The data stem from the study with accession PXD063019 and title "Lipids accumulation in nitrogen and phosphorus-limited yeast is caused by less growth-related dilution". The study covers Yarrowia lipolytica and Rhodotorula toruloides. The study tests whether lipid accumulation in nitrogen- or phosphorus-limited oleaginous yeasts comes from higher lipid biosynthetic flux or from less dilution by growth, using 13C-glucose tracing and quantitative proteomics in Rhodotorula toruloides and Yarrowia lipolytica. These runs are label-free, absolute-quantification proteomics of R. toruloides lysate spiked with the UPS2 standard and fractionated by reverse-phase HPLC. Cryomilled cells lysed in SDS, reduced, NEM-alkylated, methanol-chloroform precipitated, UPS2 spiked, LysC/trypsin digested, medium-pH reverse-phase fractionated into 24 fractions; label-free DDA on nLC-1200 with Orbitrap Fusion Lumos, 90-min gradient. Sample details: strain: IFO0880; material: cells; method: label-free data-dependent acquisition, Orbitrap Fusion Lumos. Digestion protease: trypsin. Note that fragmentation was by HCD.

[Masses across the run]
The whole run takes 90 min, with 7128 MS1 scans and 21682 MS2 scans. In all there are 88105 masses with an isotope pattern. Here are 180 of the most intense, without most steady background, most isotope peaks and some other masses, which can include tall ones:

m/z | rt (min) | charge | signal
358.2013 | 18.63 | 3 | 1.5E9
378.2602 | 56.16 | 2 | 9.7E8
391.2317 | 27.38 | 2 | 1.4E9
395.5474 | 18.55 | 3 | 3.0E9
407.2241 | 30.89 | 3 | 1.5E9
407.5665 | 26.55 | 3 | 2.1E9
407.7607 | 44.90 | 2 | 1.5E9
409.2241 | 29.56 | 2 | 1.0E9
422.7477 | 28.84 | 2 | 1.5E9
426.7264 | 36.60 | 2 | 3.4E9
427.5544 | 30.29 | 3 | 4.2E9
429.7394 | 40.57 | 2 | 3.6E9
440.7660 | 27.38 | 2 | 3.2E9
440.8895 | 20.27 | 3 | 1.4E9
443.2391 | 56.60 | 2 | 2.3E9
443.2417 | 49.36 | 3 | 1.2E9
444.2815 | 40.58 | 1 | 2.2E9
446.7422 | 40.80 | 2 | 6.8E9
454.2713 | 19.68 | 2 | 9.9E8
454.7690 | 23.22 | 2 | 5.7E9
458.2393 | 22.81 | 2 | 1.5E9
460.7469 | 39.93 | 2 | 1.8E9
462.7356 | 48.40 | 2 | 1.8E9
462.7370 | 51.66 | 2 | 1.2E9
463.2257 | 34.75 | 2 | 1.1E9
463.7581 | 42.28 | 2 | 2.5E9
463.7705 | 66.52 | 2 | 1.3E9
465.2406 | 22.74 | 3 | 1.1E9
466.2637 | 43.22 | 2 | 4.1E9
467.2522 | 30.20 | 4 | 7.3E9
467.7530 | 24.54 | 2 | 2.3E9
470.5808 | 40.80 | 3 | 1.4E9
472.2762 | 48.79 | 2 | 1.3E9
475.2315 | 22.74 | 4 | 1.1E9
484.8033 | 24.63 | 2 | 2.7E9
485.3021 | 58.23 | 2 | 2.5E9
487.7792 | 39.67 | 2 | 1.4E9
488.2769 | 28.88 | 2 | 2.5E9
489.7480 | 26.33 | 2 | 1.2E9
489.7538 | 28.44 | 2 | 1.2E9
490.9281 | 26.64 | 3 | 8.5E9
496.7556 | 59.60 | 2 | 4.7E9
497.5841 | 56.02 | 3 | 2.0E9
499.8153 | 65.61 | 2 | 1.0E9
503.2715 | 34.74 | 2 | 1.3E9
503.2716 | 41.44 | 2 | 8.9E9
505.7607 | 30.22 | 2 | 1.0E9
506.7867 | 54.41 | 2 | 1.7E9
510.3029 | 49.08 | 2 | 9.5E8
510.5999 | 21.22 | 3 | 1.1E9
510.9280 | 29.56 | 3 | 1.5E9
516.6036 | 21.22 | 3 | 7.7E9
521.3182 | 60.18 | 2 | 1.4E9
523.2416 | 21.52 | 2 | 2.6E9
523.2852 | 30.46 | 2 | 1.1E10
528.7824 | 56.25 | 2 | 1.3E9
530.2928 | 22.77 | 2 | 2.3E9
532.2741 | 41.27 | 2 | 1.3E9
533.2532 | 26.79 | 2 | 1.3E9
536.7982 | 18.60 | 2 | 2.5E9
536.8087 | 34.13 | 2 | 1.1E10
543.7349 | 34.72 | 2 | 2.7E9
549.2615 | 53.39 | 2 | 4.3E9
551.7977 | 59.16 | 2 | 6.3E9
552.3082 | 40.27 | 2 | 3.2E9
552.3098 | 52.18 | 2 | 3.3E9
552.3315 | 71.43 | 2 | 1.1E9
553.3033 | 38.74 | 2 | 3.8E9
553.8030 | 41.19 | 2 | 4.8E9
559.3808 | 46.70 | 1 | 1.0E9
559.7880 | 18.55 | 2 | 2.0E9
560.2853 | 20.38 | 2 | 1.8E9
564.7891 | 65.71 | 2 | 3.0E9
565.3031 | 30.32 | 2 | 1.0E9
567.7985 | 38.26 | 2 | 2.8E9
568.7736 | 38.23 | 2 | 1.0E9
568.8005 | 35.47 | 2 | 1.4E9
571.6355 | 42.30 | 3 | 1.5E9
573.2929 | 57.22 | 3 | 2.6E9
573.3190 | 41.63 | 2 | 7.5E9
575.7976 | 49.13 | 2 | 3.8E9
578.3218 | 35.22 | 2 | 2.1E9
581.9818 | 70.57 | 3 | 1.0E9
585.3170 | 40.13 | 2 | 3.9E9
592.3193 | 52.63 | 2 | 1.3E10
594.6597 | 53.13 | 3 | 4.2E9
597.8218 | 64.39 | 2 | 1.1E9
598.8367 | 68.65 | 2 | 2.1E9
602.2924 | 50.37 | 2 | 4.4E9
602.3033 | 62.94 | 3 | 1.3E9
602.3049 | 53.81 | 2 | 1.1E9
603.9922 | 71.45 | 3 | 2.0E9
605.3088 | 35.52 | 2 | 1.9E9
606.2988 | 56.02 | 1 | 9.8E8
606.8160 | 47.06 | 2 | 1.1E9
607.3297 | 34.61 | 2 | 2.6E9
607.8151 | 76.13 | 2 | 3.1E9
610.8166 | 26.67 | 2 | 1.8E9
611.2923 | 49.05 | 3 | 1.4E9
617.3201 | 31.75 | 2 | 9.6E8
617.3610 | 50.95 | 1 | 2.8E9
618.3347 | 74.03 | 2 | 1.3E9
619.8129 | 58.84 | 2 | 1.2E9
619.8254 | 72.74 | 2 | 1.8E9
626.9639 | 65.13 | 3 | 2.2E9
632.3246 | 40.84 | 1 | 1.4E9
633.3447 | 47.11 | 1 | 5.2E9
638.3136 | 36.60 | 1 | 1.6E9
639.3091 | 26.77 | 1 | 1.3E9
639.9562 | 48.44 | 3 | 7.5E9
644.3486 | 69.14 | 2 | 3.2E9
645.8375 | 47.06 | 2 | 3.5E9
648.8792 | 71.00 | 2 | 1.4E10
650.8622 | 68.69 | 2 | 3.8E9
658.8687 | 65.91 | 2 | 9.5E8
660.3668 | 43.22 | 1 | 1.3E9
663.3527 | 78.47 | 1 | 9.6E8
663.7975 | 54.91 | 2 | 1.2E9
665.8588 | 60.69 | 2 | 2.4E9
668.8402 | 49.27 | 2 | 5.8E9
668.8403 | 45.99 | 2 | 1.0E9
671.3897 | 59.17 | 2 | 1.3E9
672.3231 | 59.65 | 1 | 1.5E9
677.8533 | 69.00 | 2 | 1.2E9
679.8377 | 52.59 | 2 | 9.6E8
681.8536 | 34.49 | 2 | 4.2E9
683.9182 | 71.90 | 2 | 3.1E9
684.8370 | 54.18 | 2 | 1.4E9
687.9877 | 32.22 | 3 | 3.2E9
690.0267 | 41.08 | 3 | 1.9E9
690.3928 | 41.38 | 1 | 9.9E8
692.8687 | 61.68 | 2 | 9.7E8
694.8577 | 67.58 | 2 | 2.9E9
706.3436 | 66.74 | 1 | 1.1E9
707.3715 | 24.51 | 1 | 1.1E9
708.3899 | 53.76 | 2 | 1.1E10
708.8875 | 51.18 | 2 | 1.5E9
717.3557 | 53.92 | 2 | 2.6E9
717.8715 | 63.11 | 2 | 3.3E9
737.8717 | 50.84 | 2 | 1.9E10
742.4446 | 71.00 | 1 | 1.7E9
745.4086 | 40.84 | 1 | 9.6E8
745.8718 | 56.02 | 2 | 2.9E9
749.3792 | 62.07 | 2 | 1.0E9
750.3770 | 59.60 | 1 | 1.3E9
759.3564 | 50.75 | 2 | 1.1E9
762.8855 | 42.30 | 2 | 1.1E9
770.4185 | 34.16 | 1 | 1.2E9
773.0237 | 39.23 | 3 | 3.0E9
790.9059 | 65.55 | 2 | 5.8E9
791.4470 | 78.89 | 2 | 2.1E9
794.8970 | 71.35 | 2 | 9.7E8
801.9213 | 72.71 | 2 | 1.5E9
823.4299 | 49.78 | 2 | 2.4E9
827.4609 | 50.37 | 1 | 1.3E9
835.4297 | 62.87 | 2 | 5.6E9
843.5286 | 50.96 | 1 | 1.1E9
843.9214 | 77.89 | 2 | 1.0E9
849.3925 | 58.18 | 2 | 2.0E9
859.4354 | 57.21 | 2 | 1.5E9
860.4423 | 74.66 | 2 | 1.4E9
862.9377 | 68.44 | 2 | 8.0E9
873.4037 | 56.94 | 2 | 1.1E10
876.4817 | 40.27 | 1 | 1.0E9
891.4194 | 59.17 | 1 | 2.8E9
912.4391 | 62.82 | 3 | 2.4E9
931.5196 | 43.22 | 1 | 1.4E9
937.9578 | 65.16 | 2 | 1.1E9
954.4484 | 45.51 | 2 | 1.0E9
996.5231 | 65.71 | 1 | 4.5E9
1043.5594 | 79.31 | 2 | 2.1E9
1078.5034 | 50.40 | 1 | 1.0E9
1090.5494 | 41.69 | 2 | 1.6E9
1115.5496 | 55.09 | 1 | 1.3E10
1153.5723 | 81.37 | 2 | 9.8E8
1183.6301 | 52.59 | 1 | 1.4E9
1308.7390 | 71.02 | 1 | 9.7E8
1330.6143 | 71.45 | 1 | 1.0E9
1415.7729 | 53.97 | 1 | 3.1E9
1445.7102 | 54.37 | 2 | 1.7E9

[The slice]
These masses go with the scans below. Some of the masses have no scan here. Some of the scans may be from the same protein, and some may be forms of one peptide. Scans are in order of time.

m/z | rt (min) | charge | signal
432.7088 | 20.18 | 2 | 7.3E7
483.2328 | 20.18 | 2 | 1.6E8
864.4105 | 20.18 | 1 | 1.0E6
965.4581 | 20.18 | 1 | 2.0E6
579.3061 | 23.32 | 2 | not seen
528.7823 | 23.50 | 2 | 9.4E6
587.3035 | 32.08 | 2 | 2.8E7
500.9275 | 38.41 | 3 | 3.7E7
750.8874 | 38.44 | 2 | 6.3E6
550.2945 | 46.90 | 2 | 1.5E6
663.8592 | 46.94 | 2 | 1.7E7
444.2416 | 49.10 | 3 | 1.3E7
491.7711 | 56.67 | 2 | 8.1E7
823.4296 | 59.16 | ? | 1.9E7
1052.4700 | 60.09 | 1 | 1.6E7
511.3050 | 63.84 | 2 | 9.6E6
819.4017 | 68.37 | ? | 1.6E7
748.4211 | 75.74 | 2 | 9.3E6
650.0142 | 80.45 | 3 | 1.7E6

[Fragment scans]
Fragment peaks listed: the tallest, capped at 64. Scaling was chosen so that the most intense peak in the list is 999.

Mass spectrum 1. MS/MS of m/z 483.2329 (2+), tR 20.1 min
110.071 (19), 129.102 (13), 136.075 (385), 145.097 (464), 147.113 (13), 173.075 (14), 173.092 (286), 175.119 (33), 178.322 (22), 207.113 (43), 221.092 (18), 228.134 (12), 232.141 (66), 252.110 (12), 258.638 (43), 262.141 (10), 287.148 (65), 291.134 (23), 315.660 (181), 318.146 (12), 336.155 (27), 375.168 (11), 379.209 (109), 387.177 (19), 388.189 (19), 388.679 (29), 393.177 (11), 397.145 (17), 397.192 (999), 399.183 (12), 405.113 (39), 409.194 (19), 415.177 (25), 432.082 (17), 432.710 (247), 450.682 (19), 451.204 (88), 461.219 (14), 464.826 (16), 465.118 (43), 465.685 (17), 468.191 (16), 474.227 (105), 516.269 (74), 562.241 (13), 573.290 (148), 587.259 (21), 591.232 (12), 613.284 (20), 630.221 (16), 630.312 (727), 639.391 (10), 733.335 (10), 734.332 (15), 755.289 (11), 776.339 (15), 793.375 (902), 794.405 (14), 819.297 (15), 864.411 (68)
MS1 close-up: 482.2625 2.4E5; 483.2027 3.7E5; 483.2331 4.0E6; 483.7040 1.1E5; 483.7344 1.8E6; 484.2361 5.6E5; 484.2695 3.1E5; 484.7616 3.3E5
Best candidate: TAYGGHFGR (99%)
Protein: S-adenosylmethionine synthase (AAT19DRAFT_13771, A0A2T0A9U3)
Fragment ions: y1 at 175.12, y2 at 232.14, y3 at 379.21, y4 at 516.27, y4(2+) at 258.64, y5 at 573.29, y5(2+) at 287.15, y6 at 630.31, y6(2+) at 315.66, y7 at 793.38, y7(2+) at 397.19, y8 at 864.41, y8(2+) at 432.71, b2 at 173.09, b3 at 336.16, b4 at 393.18, b6 at 587.26, b7 at 734.33, y6-NH3 at 613.28, y7-NH3(2+) at 388.68, b3-H2O at 318.15, b4-H2O at 375.17, b8-H2O(2+) at 387.18, a2 at 145.10, precursor-H2O(2+) at 474.23, int. YG at 221.09, int. GGH at 252.11, H immonium at 110.07, Y immonium at 136.08

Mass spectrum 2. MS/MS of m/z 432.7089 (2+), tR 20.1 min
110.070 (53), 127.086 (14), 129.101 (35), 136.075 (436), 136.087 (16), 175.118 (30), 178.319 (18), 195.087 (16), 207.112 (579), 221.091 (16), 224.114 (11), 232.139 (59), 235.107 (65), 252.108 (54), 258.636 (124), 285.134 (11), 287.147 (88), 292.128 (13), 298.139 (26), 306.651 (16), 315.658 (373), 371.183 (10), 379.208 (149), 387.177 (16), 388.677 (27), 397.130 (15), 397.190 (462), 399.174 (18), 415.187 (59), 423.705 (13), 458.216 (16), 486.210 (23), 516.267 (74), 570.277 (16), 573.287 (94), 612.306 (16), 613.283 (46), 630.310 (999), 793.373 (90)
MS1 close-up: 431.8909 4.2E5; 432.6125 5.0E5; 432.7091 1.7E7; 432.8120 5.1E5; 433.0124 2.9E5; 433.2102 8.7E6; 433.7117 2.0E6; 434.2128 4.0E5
Compared with scan 1, this peptide measures about 101.05 Da lighter. The two peak together, so the shorter may have broken off the longer in the ion source. Shared peaks include scan 1's y4, y4(2+), y5, y5(2+), y6, y6(2+), y7 and y7(2+). Moved by the same mass: that scan's b3 to 235.11 (b2 here), b4 to 292.13 (b3 here), b6 to 486.21 (b5 here).
Best candidate: AYGGHFGR (99%)
Protein: S-adenosylmethionine synthase (AAT19DRAFT_13771, A0A2T0A9U3)
Fragment ions: y1 at 175.12, y2 at 232.14, y3 at 379.21, y4 at 516.27, y4(2+) at 258.64, y5 at 573.29, y5(2+) at 287.15, y6 at 630.31, y6(2+) at 315.66, y7 at 793.37, y7(2+) at 397.19, b2 at 235.11, b3 at 292.13, b5 at 486.21, y6-NH3 at 613.28, y7-NH3(2+) at 388.68, a2 at 207.11, a5 at 458.22, precursor-H2O(2+) at 423.71, int. GH at 195.09, int. YG at 221.09, int. GGH at 252.11, int. HF at 285.13, int. GGHF at 399.17, H immonium at 110.07, Y immonium at 136.08

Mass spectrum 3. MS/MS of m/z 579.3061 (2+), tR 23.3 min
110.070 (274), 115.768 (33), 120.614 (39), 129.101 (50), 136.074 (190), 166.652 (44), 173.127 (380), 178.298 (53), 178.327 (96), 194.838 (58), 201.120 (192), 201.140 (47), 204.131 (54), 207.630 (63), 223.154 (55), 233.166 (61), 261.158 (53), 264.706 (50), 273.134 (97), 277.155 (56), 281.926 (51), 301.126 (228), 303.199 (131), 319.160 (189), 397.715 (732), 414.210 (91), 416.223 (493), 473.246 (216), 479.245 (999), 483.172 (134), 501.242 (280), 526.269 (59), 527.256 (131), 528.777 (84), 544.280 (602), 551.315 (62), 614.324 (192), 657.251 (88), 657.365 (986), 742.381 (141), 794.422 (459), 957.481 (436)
Best candidate: TVYHIQPSGR (99%)
Protein: S-adenosylmethionine synthase (AAT19DRAFT_13771, A0A2T0A9U3)
Fragment ions: y4 at 416.22, y5 at 544.28, y6 at 657.37, y7 at 794.42, y7(2+) at 397.72, y8 at 957.48, y8(2+) at 479.25, y9(2+) at 528.78, b2 at 201.12, b4 at 501.24, b5 at 614.32, b6 at 742.38, y5-H2O at 526.27, y5-NH3 at 527.26, a2 at 173.13, a4 at 473.25, int. YH-CO at 273.13, int. YH at 301.13, int. YHI at 414.21, H immonium at 110.07, Y immonium at 136.07

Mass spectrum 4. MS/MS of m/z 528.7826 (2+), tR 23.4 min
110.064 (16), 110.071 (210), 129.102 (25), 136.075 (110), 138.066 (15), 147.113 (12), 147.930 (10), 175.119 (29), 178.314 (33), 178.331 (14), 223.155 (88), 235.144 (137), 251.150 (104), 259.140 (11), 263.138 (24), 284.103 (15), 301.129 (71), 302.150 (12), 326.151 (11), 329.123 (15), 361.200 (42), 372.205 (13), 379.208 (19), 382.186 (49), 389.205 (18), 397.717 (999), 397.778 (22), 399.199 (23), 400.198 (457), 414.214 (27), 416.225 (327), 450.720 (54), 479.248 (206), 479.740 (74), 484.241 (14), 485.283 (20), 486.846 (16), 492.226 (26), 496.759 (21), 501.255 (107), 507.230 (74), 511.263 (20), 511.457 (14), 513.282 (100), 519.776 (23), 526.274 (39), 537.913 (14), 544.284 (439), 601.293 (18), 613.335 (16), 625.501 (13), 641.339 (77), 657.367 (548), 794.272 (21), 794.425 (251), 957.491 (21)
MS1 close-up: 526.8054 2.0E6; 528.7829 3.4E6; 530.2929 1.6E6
Against scan 3, the neutral mass is about 101.05 Da lighter. The peaks in common include that scan's y4, y5, y6, y7, y7(2+), y8 and y8(2+). Shifted by that mass: that scan's b4 to 400.20 (b3 here), b5 to 513.28 (b4 here), b6 to 641.34 (b5 here).
Best candidate: VYHIQPSGR (99%)
Protein: S-adenosylmethionine synthase (AAT19DRAFT_13771, A0A2T0A9U3)
Fragment ions: y1 at 175.12, y4 at 416.23, y5 at 544.28, y6 at 657.37, y7 at 794.43, y7(2+) at 397.72, y8 at 957.49, y8(2+) at 479.25, b2 at 263.14, b3 at 400.20, b4 at 513.28, b5 at 641.34, y4-NH3 at 399.20, y5-H2O at 526.27, y7-NH3(2+) at 389.21, b3-H2O at 382.19, a2 at 235.14, a3 at 372.21, a4 at 485.28, precursor-H2O(2+) at 519.78, int. HI-CO at 223.16, int. HI at 251.15, int. YH at 301.13, int. HIQ at 379.21, int. YHI at 414.21, H immonium at 110.07, Y immonium at 136.08

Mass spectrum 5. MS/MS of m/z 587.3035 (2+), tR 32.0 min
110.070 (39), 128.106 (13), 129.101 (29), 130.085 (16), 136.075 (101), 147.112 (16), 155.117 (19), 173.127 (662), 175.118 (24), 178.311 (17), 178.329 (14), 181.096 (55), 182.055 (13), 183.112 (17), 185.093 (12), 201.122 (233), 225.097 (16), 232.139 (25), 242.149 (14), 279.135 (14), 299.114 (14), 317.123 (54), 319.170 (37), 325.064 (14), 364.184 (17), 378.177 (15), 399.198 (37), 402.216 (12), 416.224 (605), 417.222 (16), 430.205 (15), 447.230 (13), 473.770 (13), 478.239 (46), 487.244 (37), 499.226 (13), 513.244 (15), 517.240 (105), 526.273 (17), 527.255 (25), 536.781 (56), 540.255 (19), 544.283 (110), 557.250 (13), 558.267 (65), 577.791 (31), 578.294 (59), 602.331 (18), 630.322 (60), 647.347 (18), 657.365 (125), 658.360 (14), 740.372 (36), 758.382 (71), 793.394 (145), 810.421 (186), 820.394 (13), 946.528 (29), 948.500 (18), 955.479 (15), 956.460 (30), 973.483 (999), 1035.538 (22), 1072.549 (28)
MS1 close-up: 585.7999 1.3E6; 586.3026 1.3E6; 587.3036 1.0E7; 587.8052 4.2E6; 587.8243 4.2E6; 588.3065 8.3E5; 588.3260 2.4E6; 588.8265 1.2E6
Compared with scan 3, this peptide measures about 15.99 Da heavier. The peaks in common include that scan's b2, y4, y5 and y6. Moved by the same mass: that scan's b4 to 517.24, b5 to 630.32, b6 to 758.38, y7 to 810.42, y8 to 973.48.
Best candidate: TVYH[+15.9949]IQPSGR (90%)
Protein: S-adenosylmethionine synthase (AAT19DRAFT_13771, A0A2T0A9U3)
Fragment ions: y1 at 175.12, y2 at 232.14, y3 at 319.17, y4 at 416.22, y5 at 544.28, y6 at 657.37, y7 at 810.42, y8 at 973.48, y8(2+) at 487.24, y9 at 1072.55, y9(2+) at 536.78, b2 at 201.12, b3 at 364.18, b4 at 517.24, b5 at 630.32, b6 at 758.38, y4-NH3 at 399.20, y5-H2O at 526.27, y5-NH3 at 527.26, y7-NH3 at 793.39, y8-H2O at 955.48, y8-NH3 at 956.46, y8-H2O(2+) at 478.24, b2-H2O at 183.11, b4-H2O at 499.23, b6-H2O at 740.37, a2 at 173.13, a5 at 602.33, precursor-H2O(2+) at 578.29, int. PS at 185.09, int. IQ at 242.15, int. YH[+15.9949] at 317.12, int. YH[+15.9949]I at 430.21, int. YH[+15.9949]IQ at 558.27, H immonium at 110.07, Y immonium at 136.08

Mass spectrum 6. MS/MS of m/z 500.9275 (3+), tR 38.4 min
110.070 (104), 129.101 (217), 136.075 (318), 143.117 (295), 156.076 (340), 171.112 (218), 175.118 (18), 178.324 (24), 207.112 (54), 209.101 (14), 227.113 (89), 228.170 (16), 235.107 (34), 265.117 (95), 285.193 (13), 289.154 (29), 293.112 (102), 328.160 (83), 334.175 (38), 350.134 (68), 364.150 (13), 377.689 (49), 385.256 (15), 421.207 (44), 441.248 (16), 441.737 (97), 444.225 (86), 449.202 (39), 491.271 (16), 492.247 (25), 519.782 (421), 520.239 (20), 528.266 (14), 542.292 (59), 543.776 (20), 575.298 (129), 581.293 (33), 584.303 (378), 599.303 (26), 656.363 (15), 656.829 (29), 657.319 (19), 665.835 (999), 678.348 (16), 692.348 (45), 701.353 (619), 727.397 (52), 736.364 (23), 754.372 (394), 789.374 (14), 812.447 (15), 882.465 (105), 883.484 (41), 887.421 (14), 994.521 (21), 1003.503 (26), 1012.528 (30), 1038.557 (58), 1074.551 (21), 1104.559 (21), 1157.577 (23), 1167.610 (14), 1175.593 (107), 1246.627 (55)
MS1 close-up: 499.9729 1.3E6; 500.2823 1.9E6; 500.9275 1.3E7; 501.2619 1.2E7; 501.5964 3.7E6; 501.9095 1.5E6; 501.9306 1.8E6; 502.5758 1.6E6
Best candidate: VAYEGVKPDTITAH (99%)
Protein: Glycerol-3-phosphate dehydrogenase [NAD(+)] (FGENESH: predicted gene_2.221, A0A0K3CDD5)
Fragment ions: y1 at 156.08, y2 at 227.11, y3 at 328.16, y4 at 441.25, y5 at 542.29, y6 at 657.32, y7 at 754.37, y7(2+) at 377.69, y8 at 882.47, y8(2+) at 441.74, y9(2+) at 491.27, y10 at 1038.56, y10(2+) at 519.78, y11(2+) at 584.30, y12(2+) at 665.84, y12(3+) at 444.23, y13(2+) at 701.35, b2 at 171.11, b3 at 334.18, b5 at 520.24, y2-H2O at 209.10, y7-H2O at 736.36, y11-H2O(2+) at 575.30, y12-H2O(2+) at 656.83, y13-H2O(2+) at 692.35, a2 at 143.12, a5 at 492.25, int. AY-CO at 207.11, int. VK at 228.17, int. AY at 235.11, int. YE-CO at 265.12, int. GVK at 285.19, int. YE at 293.11, int. YEG at 350.13, int. AYE at 364.15, int. YEGV at 449.20, int. PDTIT at 528.27, int. PDTITA at 599.30, H immonium at 110.07, Y immonium at 136.08

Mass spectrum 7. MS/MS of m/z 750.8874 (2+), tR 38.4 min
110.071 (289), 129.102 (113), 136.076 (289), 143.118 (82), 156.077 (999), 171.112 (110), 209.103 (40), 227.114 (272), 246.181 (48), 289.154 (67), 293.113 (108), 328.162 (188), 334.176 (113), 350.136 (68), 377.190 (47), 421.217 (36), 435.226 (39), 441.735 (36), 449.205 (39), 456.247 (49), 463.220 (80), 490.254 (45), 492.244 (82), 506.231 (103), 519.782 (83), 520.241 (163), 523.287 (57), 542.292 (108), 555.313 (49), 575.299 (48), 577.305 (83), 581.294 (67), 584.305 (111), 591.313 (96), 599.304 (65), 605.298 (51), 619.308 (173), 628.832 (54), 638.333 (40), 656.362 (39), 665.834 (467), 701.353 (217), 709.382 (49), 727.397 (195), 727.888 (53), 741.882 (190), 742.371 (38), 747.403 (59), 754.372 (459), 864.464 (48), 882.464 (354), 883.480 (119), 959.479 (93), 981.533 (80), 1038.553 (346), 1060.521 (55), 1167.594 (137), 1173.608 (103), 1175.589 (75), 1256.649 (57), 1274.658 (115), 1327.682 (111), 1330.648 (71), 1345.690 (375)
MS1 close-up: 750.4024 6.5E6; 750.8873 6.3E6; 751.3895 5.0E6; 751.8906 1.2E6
The same neutral mass as scan 6, at another charge and at about the same time. Shared peaks include that scan's y7, y8, y8(2+), y10, y10(2+), y11(2+), y12(2+) and y13(2+).
Best candidate: VAYEGVKPDTITAH (99%)
Protein: Glycerol-3-phosphate dehydrogenase [NAD(+)] (FGENESH: predicted gene_2.221, A0A0K3CDD5)
Fragment ions: y1 at 156.08, y2 at 227.11, y3 at 328.16, y5 at 542.29, y7 at 754.37, y8 at 882.46, y8(2+) at 441.74, y9 at 981.53, y10 at 1038.55, y10(2+) at 519.78, y11 at 1167.59, y11(2+) at 584.31, y12 at 1330.65, y12(2+) at 665.83, y13(2+) at 701.35, b2 at 171.11, b3 at 334.18, b4 at 463.22, b5 at 520.24, b6 at 619.31, b7 at 747.40, b9 at 959.48, b10 at 1060.52, b11 at 1173.61, b12 at 1274.66, b13 at 1345.69, y2-H2O at 209.10, y8-H2O at 864.46, y11-H2O(2+) at 575.30, b12-H2O at 1256.65, b12-H2O(2+) at 628.83, b13-H2O at 1327.68, a2 at 143.12, a4 at 435.23, a5 at 492.24, a6 at 591.31, precursor-H2O(2+) at 741.88, precursor-NH3(2+) at 742.37, int. YE at 293.11, int. YEG at 350.14, int. YEGV at 449.21, int. PDTITA at 599.30, H immonium at 110.07, Y immonium at 136.08

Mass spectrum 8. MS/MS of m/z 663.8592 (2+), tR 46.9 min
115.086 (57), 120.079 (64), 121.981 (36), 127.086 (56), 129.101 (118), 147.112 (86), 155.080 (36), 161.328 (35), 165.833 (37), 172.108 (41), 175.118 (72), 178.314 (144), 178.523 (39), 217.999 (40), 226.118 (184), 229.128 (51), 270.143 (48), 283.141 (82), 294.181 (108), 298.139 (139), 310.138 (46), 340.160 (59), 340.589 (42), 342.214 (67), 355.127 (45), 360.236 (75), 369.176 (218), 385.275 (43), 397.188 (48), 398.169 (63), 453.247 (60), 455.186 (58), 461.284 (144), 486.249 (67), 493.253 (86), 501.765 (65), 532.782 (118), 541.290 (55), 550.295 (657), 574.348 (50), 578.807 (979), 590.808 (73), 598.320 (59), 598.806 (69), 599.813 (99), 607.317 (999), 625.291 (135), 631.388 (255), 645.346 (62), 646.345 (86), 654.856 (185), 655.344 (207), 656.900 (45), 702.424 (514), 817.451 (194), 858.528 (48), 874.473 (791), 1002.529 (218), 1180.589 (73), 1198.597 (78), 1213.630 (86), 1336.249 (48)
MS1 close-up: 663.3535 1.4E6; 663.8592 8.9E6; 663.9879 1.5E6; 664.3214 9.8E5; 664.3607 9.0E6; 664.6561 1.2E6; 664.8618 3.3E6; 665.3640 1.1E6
Best candidate: IGGPQGDAGLTGRK (99%)
Protein: S-adenosylmethionine synthase (AAT19DRAFT_13771, A0A2T0A9U3)
Fragment ions: y1 at 147.11, y3 at 360.24, y4 at 461.28, y6 at 631.39, y7 at 702.42, y8 at 817.45, y9 at 874.47, y10 at 1002.53, y10(2+) at 501.77, y11(2+) at 550.30, y12(2+) at 578.81, y13 at 1213.63, y13(2+) at 607.32, b5 at 453.25, b7 at 625.29, b13 at 1180.59, b13(2+) at 590.81, y1-H2O at 129.10, y10-NH3(2+) at 493.25, y11-H2O(2+) at 541.29, y13-H2O(2+) at 598.32, y13-NH3(2+) at 598.81, precursor-H2O(2+) at 654.86, precursor-NH3(2+) at 655.34, int. GP-CO at 127.09, int. GP at 155.08, int. PQ at 226.12, int. GPQ at 283.14, int. GGPQ at 340.16, int. PQGD at 398.17

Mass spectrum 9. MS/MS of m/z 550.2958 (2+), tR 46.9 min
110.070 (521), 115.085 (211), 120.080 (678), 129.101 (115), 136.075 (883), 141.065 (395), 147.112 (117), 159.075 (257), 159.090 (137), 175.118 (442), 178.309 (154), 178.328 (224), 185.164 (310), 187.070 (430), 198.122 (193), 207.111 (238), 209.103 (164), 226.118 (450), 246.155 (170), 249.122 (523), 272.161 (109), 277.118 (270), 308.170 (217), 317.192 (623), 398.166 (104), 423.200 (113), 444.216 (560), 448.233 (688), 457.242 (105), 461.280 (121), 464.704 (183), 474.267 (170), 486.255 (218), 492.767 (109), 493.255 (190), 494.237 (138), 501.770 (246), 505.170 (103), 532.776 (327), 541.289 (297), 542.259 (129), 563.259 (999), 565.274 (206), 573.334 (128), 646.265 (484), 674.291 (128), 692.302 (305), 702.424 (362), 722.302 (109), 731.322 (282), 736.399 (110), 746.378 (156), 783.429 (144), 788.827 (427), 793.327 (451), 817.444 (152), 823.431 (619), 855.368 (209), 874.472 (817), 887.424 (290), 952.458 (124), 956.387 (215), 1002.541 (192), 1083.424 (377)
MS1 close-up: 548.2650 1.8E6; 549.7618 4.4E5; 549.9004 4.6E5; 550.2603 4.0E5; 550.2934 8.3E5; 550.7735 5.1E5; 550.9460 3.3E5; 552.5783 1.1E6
Compared with scan 8, the neutral mass is about 227.13 Da lighter. The two peak together, so the shorter may have broken off the longer in the ion source. Shared peaks include scan 8's y1, y4, y7, y8, y9, y10 and y10(2+). Moved by the same mass: that scan's b5 to 226.12 (b2 here), b7 to 398.17 (b4 here).
Best candidate: PQGDAGLTGRK (99%)
Protein: S-adenosylmethionine synthase (AAT19DRAFT_13771, A0A2T0A9U3)
Fragment ions: y1 at 147.11, y4 at 461.28, y7 at 702.42, y8 at 817.44, y9 at 874.47, y10 at 1002.54, y10(2+) at 501.77, b2 at 226.12, b4 at 398.17, y1-H2O at 129.10, y10-H2O(2+) at 492.77, y10-NH3(2+) at 493.26, a2 at 198.12, precursor-H2O(2+) at 541.29

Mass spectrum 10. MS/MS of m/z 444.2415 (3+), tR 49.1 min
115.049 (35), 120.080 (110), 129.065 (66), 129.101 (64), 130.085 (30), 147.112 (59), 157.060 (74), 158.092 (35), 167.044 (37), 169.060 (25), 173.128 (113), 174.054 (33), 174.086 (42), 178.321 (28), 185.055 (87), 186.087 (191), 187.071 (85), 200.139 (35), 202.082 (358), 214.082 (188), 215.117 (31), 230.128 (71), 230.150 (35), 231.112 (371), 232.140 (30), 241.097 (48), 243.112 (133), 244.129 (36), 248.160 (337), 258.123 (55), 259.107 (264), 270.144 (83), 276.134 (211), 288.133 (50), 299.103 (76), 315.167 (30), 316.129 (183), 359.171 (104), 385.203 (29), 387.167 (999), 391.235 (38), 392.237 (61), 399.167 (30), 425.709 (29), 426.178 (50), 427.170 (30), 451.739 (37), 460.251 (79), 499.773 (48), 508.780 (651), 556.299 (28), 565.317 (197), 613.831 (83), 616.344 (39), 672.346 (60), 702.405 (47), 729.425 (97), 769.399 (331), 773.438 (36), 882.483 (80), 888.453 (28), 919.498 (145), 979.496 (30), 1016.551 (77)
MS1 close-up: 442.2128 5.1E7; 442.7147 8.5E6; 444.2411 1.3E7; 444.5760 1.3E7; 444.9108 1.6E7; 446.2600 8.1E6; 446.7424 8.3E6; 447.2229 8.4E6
Best candidate: SNLPW[+3.9949]LRPDTK (90%)
Protein: S-adenosylmethionine synthase (AAT19DRAFT_13771, A0A2T0A9U3)
Fragment ions: y1 at 147.11, y2 at 248.16, y5 at 616.34, y6 at 729.43, y7 at 919.50, y7(2+) at 460.25, y8 at 1016.55, y8(2+) at 508.78, y9(2+) at 565.32, b2 at 202.08, b3 at 315.17, y1-H2O at 129.10, y1-NH3 at 130.09, y2-H2O at 230.15, y7-NH3(2+) at 451.74, y8-H2O(2+) at 499.77, y10-NH3(2+) at 613.83, b2-NH3 at 185.06, a2 at 174.09, int. PW[+3.9949]LRPD at 769.40

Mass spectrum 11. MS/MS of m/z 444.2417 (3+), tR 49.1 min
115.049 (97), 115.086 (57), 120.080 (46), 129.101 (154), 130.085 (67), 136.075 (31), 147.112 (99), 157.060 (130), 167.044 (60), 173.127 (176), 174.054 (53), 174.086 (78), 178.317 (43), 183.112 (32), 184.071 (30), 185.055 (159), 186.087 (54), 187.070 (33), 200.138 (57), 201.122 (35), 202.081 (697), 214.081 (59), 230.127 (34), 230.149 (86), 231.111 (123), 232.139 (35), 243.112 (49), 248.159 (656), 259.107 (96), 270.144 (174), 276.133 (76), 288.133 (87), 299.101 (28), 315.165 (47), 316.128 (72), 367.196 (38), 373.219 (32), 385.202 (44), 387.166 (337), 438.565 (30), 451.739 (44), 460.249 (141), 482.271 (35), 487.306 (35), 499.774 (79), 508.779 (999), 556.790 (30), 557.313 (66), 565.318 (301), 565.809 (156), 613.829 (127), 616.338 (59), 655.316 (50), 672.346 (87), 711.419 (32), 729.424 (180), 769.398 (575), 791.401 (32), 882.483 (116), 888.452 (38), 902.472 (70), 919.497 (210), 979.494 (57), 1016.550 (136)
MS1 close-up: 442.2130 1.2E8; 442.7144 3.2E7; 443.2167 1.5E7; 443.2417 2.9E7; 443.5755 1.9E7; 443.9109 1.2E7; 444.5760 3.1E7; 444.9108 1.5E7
The same precursor as scan 10 and at about the same time. Recurring here: scan 10's y1, y2, y5, y6, y7, y8, y8(2+) and y9(2+).
Best candidate: SNLPW[+3.9949]LRPDTK (90%)
Protein: S-adenosylmethionine synthase (AAT19DRAFT_13771, A0A2T0A9U3)
Fragment ions: y1 at 147.11, y2 at 248.16, y5 at 616.34, y6 at 729.42, y7 at 919.50, y8 at 1016.55, y8(2+) at 508.78, y9(2+) at 565.32, b2 at 202.08, b3 at 315.17, y1-H2O at 129.10, y1-NH3 at 130.09, y2-H2O at 230.15, y6-H2O at 711.42, y7-NH3 at 902.47, y7-NH3(2+) at 451.74, y8-H2O(2+) at 499.77, y10-NH3(2+) at 613.83, b2-H2O at 184.07, b2-NH3 at 185.06, a2 at 174.09, precursor-NH3(3+) at 438.57, int. PW[+3.9949] at 288.13, int. LRPD at 482.27, int. PW[+3.9949]LRPD at 769.40

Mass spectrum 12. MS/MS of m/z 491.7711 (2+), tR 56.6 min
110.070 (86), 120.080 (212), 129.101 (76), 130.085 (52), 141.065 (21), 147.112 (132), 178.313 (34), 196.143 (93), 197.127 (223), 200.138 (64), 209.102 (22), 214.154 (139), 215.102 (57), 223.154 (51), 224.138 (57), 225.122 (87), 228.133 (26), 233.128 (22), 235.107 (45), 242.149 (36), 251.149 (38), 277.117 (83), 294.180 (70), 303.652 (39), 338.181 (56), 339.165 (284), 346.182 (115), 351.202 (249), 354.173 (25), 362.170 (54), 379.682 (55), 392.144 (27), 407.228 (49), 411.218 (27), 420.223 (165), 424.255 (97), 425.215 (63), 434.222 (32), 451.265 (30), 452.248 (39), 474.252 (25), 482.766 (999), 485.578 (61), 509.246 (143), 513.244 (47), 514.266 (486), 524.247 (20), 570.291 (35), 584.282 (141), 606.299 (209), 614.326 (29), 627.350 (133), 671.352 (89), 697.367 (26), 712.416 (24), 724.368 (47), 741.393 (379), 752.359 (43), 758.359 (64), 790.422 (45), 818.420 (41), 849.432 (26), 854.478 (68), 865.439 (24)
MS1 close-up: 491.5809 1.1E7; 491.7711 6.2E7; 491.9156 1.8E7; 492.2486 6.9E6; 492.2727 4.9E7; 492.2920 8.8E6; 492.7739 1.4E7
Best candidate: QLNIYGFK (99%)
Protein: AarF domain-containing kinase (Rt10032_c02g1169, A0A511K9Y4)
Fragment ions: y1 at 147.11, y2 at 294.18, y3 at 351.20, y4 at 514.27, y5 at 627.35, y6 at 741.39, y7 at 854.48, b2 at 242.15, y1-H2O at 129.10, y1-NH3 at 130.09, y6-NH3 at 724.37, b2-H2O at 224.14, b2-NH3 at 225.12, b3-H2O at 338.18, b3-NH3 at 339.17, b4-H2O at 451.27, b4-NH3 at 452.25, b5-H2O at 614.33, b6-H2O at 671.35, b7-H2O at 818.42, a2 at 214.15, precursor-H2O(2+) at 482.77, int. LN-CO at 200.14, int. LN at 228.13, F immonium at 120.08

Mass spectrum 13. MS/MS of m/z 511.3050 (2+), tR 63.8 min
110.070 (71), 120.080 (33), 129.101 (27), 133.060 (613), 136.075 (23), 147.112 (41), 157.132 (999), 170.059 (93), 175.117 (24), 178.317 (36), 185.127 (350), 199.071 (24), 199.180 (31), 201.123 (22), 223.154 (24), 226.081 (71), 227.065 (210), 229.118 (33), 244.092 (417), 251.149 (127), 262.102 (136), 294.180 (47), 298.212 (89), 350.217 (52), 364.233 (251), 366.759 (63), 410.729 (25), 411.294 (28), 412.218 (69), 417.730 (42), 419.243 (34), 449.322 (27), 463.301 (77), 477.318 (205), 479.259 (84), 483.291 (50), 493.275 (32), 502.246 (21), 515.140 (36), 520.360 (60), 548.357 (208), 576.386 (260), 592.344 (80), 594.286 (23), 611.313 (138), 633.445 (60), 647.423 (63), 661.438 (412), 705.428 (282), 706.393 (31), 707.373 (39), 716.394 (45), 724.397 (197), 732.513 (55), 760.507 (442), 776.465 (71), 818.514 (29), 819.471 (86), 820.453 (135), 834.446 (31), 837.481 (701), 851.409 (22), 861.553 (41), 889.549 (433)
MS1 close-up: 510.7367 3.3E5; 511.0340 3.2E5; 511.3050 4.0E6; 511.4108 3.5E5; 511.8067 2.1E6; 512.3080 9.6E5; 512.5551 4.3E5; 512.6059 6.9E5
Best candidate: AIILHLVEN (99%)
Protein: mannose-1-phosphate guanylyltransferase (FGENESH: predicted gene_6.417, A0A061AYE4)
Fragment ions: y1 at 133.06, y2 at 262.10, y5 at 611.31, y6 at 724.40, y7 at 837.48, y7(2+) at 419.24, b2 at 185.13, b3 at 298.21, b4 at 411.29, b5 at 548.36, b6 at 661.44, b7 at 760.51, b8 at 889.55, y2-H2O at 244.09, y5-NH3 at 594.29, y6-H2O at 706.39, y6-NH3 at 707.37, y7-H2O at 819.47, y7-NH3 at 820.45, y7-NH3(2+) at 410.73, a2 at 157.13, a5 at 520.36, a6 at 633.45, a7 at 732.51, a8 at 861.55, int. VE-CO at 201.12, int. LH-CO at 223.15, int. VE at 229.12, int. LH at 251.15, int. HLV at 350.22, int. ILH at 364.23, int. LHLV at 463.30, int. IILH at 477.32, int. HLVE at 479.26, H immonium at 110.07

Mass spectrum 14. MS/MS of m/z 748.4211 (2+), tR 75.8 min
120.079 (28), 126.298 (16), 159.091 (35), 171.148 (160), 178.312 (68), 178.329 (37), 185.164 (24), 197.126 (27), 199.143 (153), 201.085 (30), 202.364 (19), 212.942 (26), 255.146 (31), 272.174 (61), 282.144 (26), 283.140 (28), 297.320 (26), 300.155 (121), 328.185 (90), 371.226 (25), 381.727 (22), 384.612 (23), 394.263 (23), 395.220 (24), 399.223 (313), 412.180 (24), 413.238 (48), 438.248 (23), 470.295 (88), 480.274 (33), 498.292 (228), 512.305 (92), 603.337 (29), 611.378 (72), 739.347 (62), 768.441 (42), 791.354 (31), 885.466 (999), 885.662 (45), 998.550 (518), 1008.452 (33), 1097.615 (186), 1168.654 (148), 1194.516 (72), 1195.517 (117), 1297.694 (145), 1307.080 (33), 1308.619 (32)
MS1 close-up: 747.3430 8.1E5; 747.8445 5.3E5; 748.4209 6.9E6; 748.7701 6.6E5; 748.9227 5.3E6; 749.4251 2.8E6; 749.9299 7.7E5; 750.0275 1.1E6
Best candidate: VVEAVIPANLLDDK (90%)
Protein: S-adenosylmethionine synthase (AAT19DRAFT_13771, A0A2T0A9U3)
Fragment ions: y5 at 603.34, y8 at 885.47, y9 at 998.55, y10 at 1097.62, y11 at 1168.65, y12 at 1297.69, b2 at 199.14, b3 at 328.19, b4 at 399.22, b5 at 498.29, b6 at 611.38, b5-H2O at 480.27, a2 at 171.15, a4 at 371.23, a5 at 470.30, int. EA at 201.09, int. VEA-H2O at 282.14, int. PAN at 283.14, int. VEA at 300.16, int. EAVI at 413.24

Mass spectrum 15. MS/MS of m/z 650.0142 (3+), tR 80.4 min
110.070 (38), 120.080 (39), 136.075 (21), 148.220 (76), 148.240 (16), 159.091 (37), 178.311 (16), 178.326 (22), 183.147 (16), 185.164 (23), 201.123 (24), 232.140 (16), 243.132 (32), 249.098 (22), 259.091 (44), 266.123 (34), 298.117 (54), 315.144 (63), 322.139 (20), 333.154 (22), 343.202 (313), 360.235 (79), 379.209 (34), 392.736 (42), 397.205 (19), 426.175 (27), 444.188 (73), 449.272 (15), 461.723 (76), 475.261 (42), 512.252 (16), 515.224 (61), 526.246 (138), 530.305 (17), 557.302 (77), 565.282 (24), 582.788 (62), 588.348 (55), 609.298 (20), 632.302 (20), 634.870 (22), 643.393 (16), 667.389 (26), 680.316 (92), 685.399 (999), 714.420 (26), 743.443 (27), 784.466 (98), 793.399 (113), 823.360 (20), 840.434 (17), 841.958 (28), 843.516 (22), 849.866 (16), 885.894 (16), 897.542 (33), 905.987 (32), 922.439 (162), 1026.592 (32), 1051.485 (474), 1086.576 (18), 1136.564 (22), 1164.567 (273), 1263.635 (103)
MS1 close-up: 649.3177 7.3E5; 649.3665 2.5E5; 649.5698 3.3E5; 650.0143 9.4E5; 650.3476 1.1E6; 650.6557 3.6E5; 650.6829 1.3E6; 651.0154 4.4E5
Best candidate: HQLWDIEELVPLDGRK (99%)
Protein: AarF domain-containing kinase (Rt10032_c02g1169, A0A511K9Y4)
Fragment ions: y3 at 360.24, y4 at 475.26, y5 at 588.35, y6 at 685.40, y6(2+) at 343.20, y7 at 784.47, y7(2+) at 392.74, y8 at 897.54, y9 at 1026.59, y11(2+) at 634.87, y14(2+) at 841.96, y15(2+) at 905.99, b2 at 266.12, b3 at 379.21, b4 at 565.28, b5 at 680.32, b6 at 793.40, b6(2+) at 397.21, b7 at 922.44, b7(2+) at 461.72, b8 at 1051.49, b8(2+) at 526.25, b9 at 1164.57, b9(2+) at 582.79, b10 at 1263.64, y6-H2O at 667.39, b2-NH3 at 249.10, int. IE at 243.13, int. EE at 259.09, H immonium at 110.07, W immonium at 159.09

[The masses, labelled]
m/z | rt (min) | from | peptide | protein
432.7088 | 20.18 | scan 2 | AYGGHFGR | S-adenosylmethionine synthase (A0A2T0A9U3)
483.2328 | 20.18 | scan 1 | TAYGGHFGR | S-adenosylmethionine synthase (A0A2T0A9U3)
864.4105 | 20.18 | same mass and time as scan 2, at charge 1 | AYGGHFGR | S-adenosylmethionine synthase (A0A2T0A9U3)
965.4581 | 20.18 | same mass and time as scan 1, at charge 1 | TAYGGHFGR | S-adenosylmethionine synthase (A0A2T0A9U3)
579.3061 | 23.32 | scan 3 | TVYHIQPSGR | S-adenosylmethionine synthase (A0A2T0A9U3)
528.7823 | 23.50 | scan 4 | VYHIQPSGR | S-adenosylmethionine synthase (A0A2T0A9U3)
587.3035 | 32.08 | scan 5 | TVYH[+15.9949]IQPSGR | S-adenosylmethionine synthase (A0A2T0A9U3)
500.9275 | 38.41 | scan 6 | VAYEGVKPDTITAH | Glycerol-3-phosphate dehydrogenase [NAD(+)] (A0A0K3CDD5)
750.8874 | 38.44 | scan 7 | VAYEGVKPDTITAH | Glycerol-3-phosphate dehydrogenase [NAD(+)] (A0A0K3CDD5)
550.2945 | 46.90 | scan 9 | PQGDAGLTGRK | S-adenosylmethionine synthase (A0A2T0A9U3)
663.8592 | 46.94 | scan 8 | IGGPQGDAGLTGRK | S-adenosylmethionine synthase (A0A2T0A9U3)
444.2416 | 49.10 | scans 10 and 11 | SNLPW[+3.9949]LRPDTK | S-adenosylmethionine synthase (A0A2T0A9U3)
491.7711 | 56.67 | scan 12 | QLNIYGFK | AarF domain-containing kinase (A0A511K9Y4)
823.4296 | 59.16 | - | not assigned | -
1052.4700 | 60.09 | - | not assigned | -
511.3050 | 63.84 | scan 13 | AIILHLVEN | mannose-1-phosphate guanylyltransferase (A0A061AYE4)
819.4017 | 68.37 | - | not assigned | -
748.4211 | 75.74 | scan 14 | VVEAVIPANLLDDK | S-adenosylmethionine synthase (A0A2T0A9U3)
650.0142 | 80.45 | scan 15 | HQLWDIEELVPLDGRK | AarF domain-containing kinase (A0A511K9Y4)

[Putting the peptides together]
- Scans 1, 2, 3, 4, 5, 8, 9, 10, 11 and 14: 8 peptides of S-adenosylmethionine synthase (AAT19DRAFT_13771, A0A2T0A9U3). These scans cover residues 198-208, 254-277, 280-293 and 404-412 of its 425 residues.
- Scans 12 and 15: 2 peptides of AarF domain-containing kinase (Rt10032_c02g1169, A0A511K9Y4). These scans cover residues 141-156 and 273-280 of its 899 residues.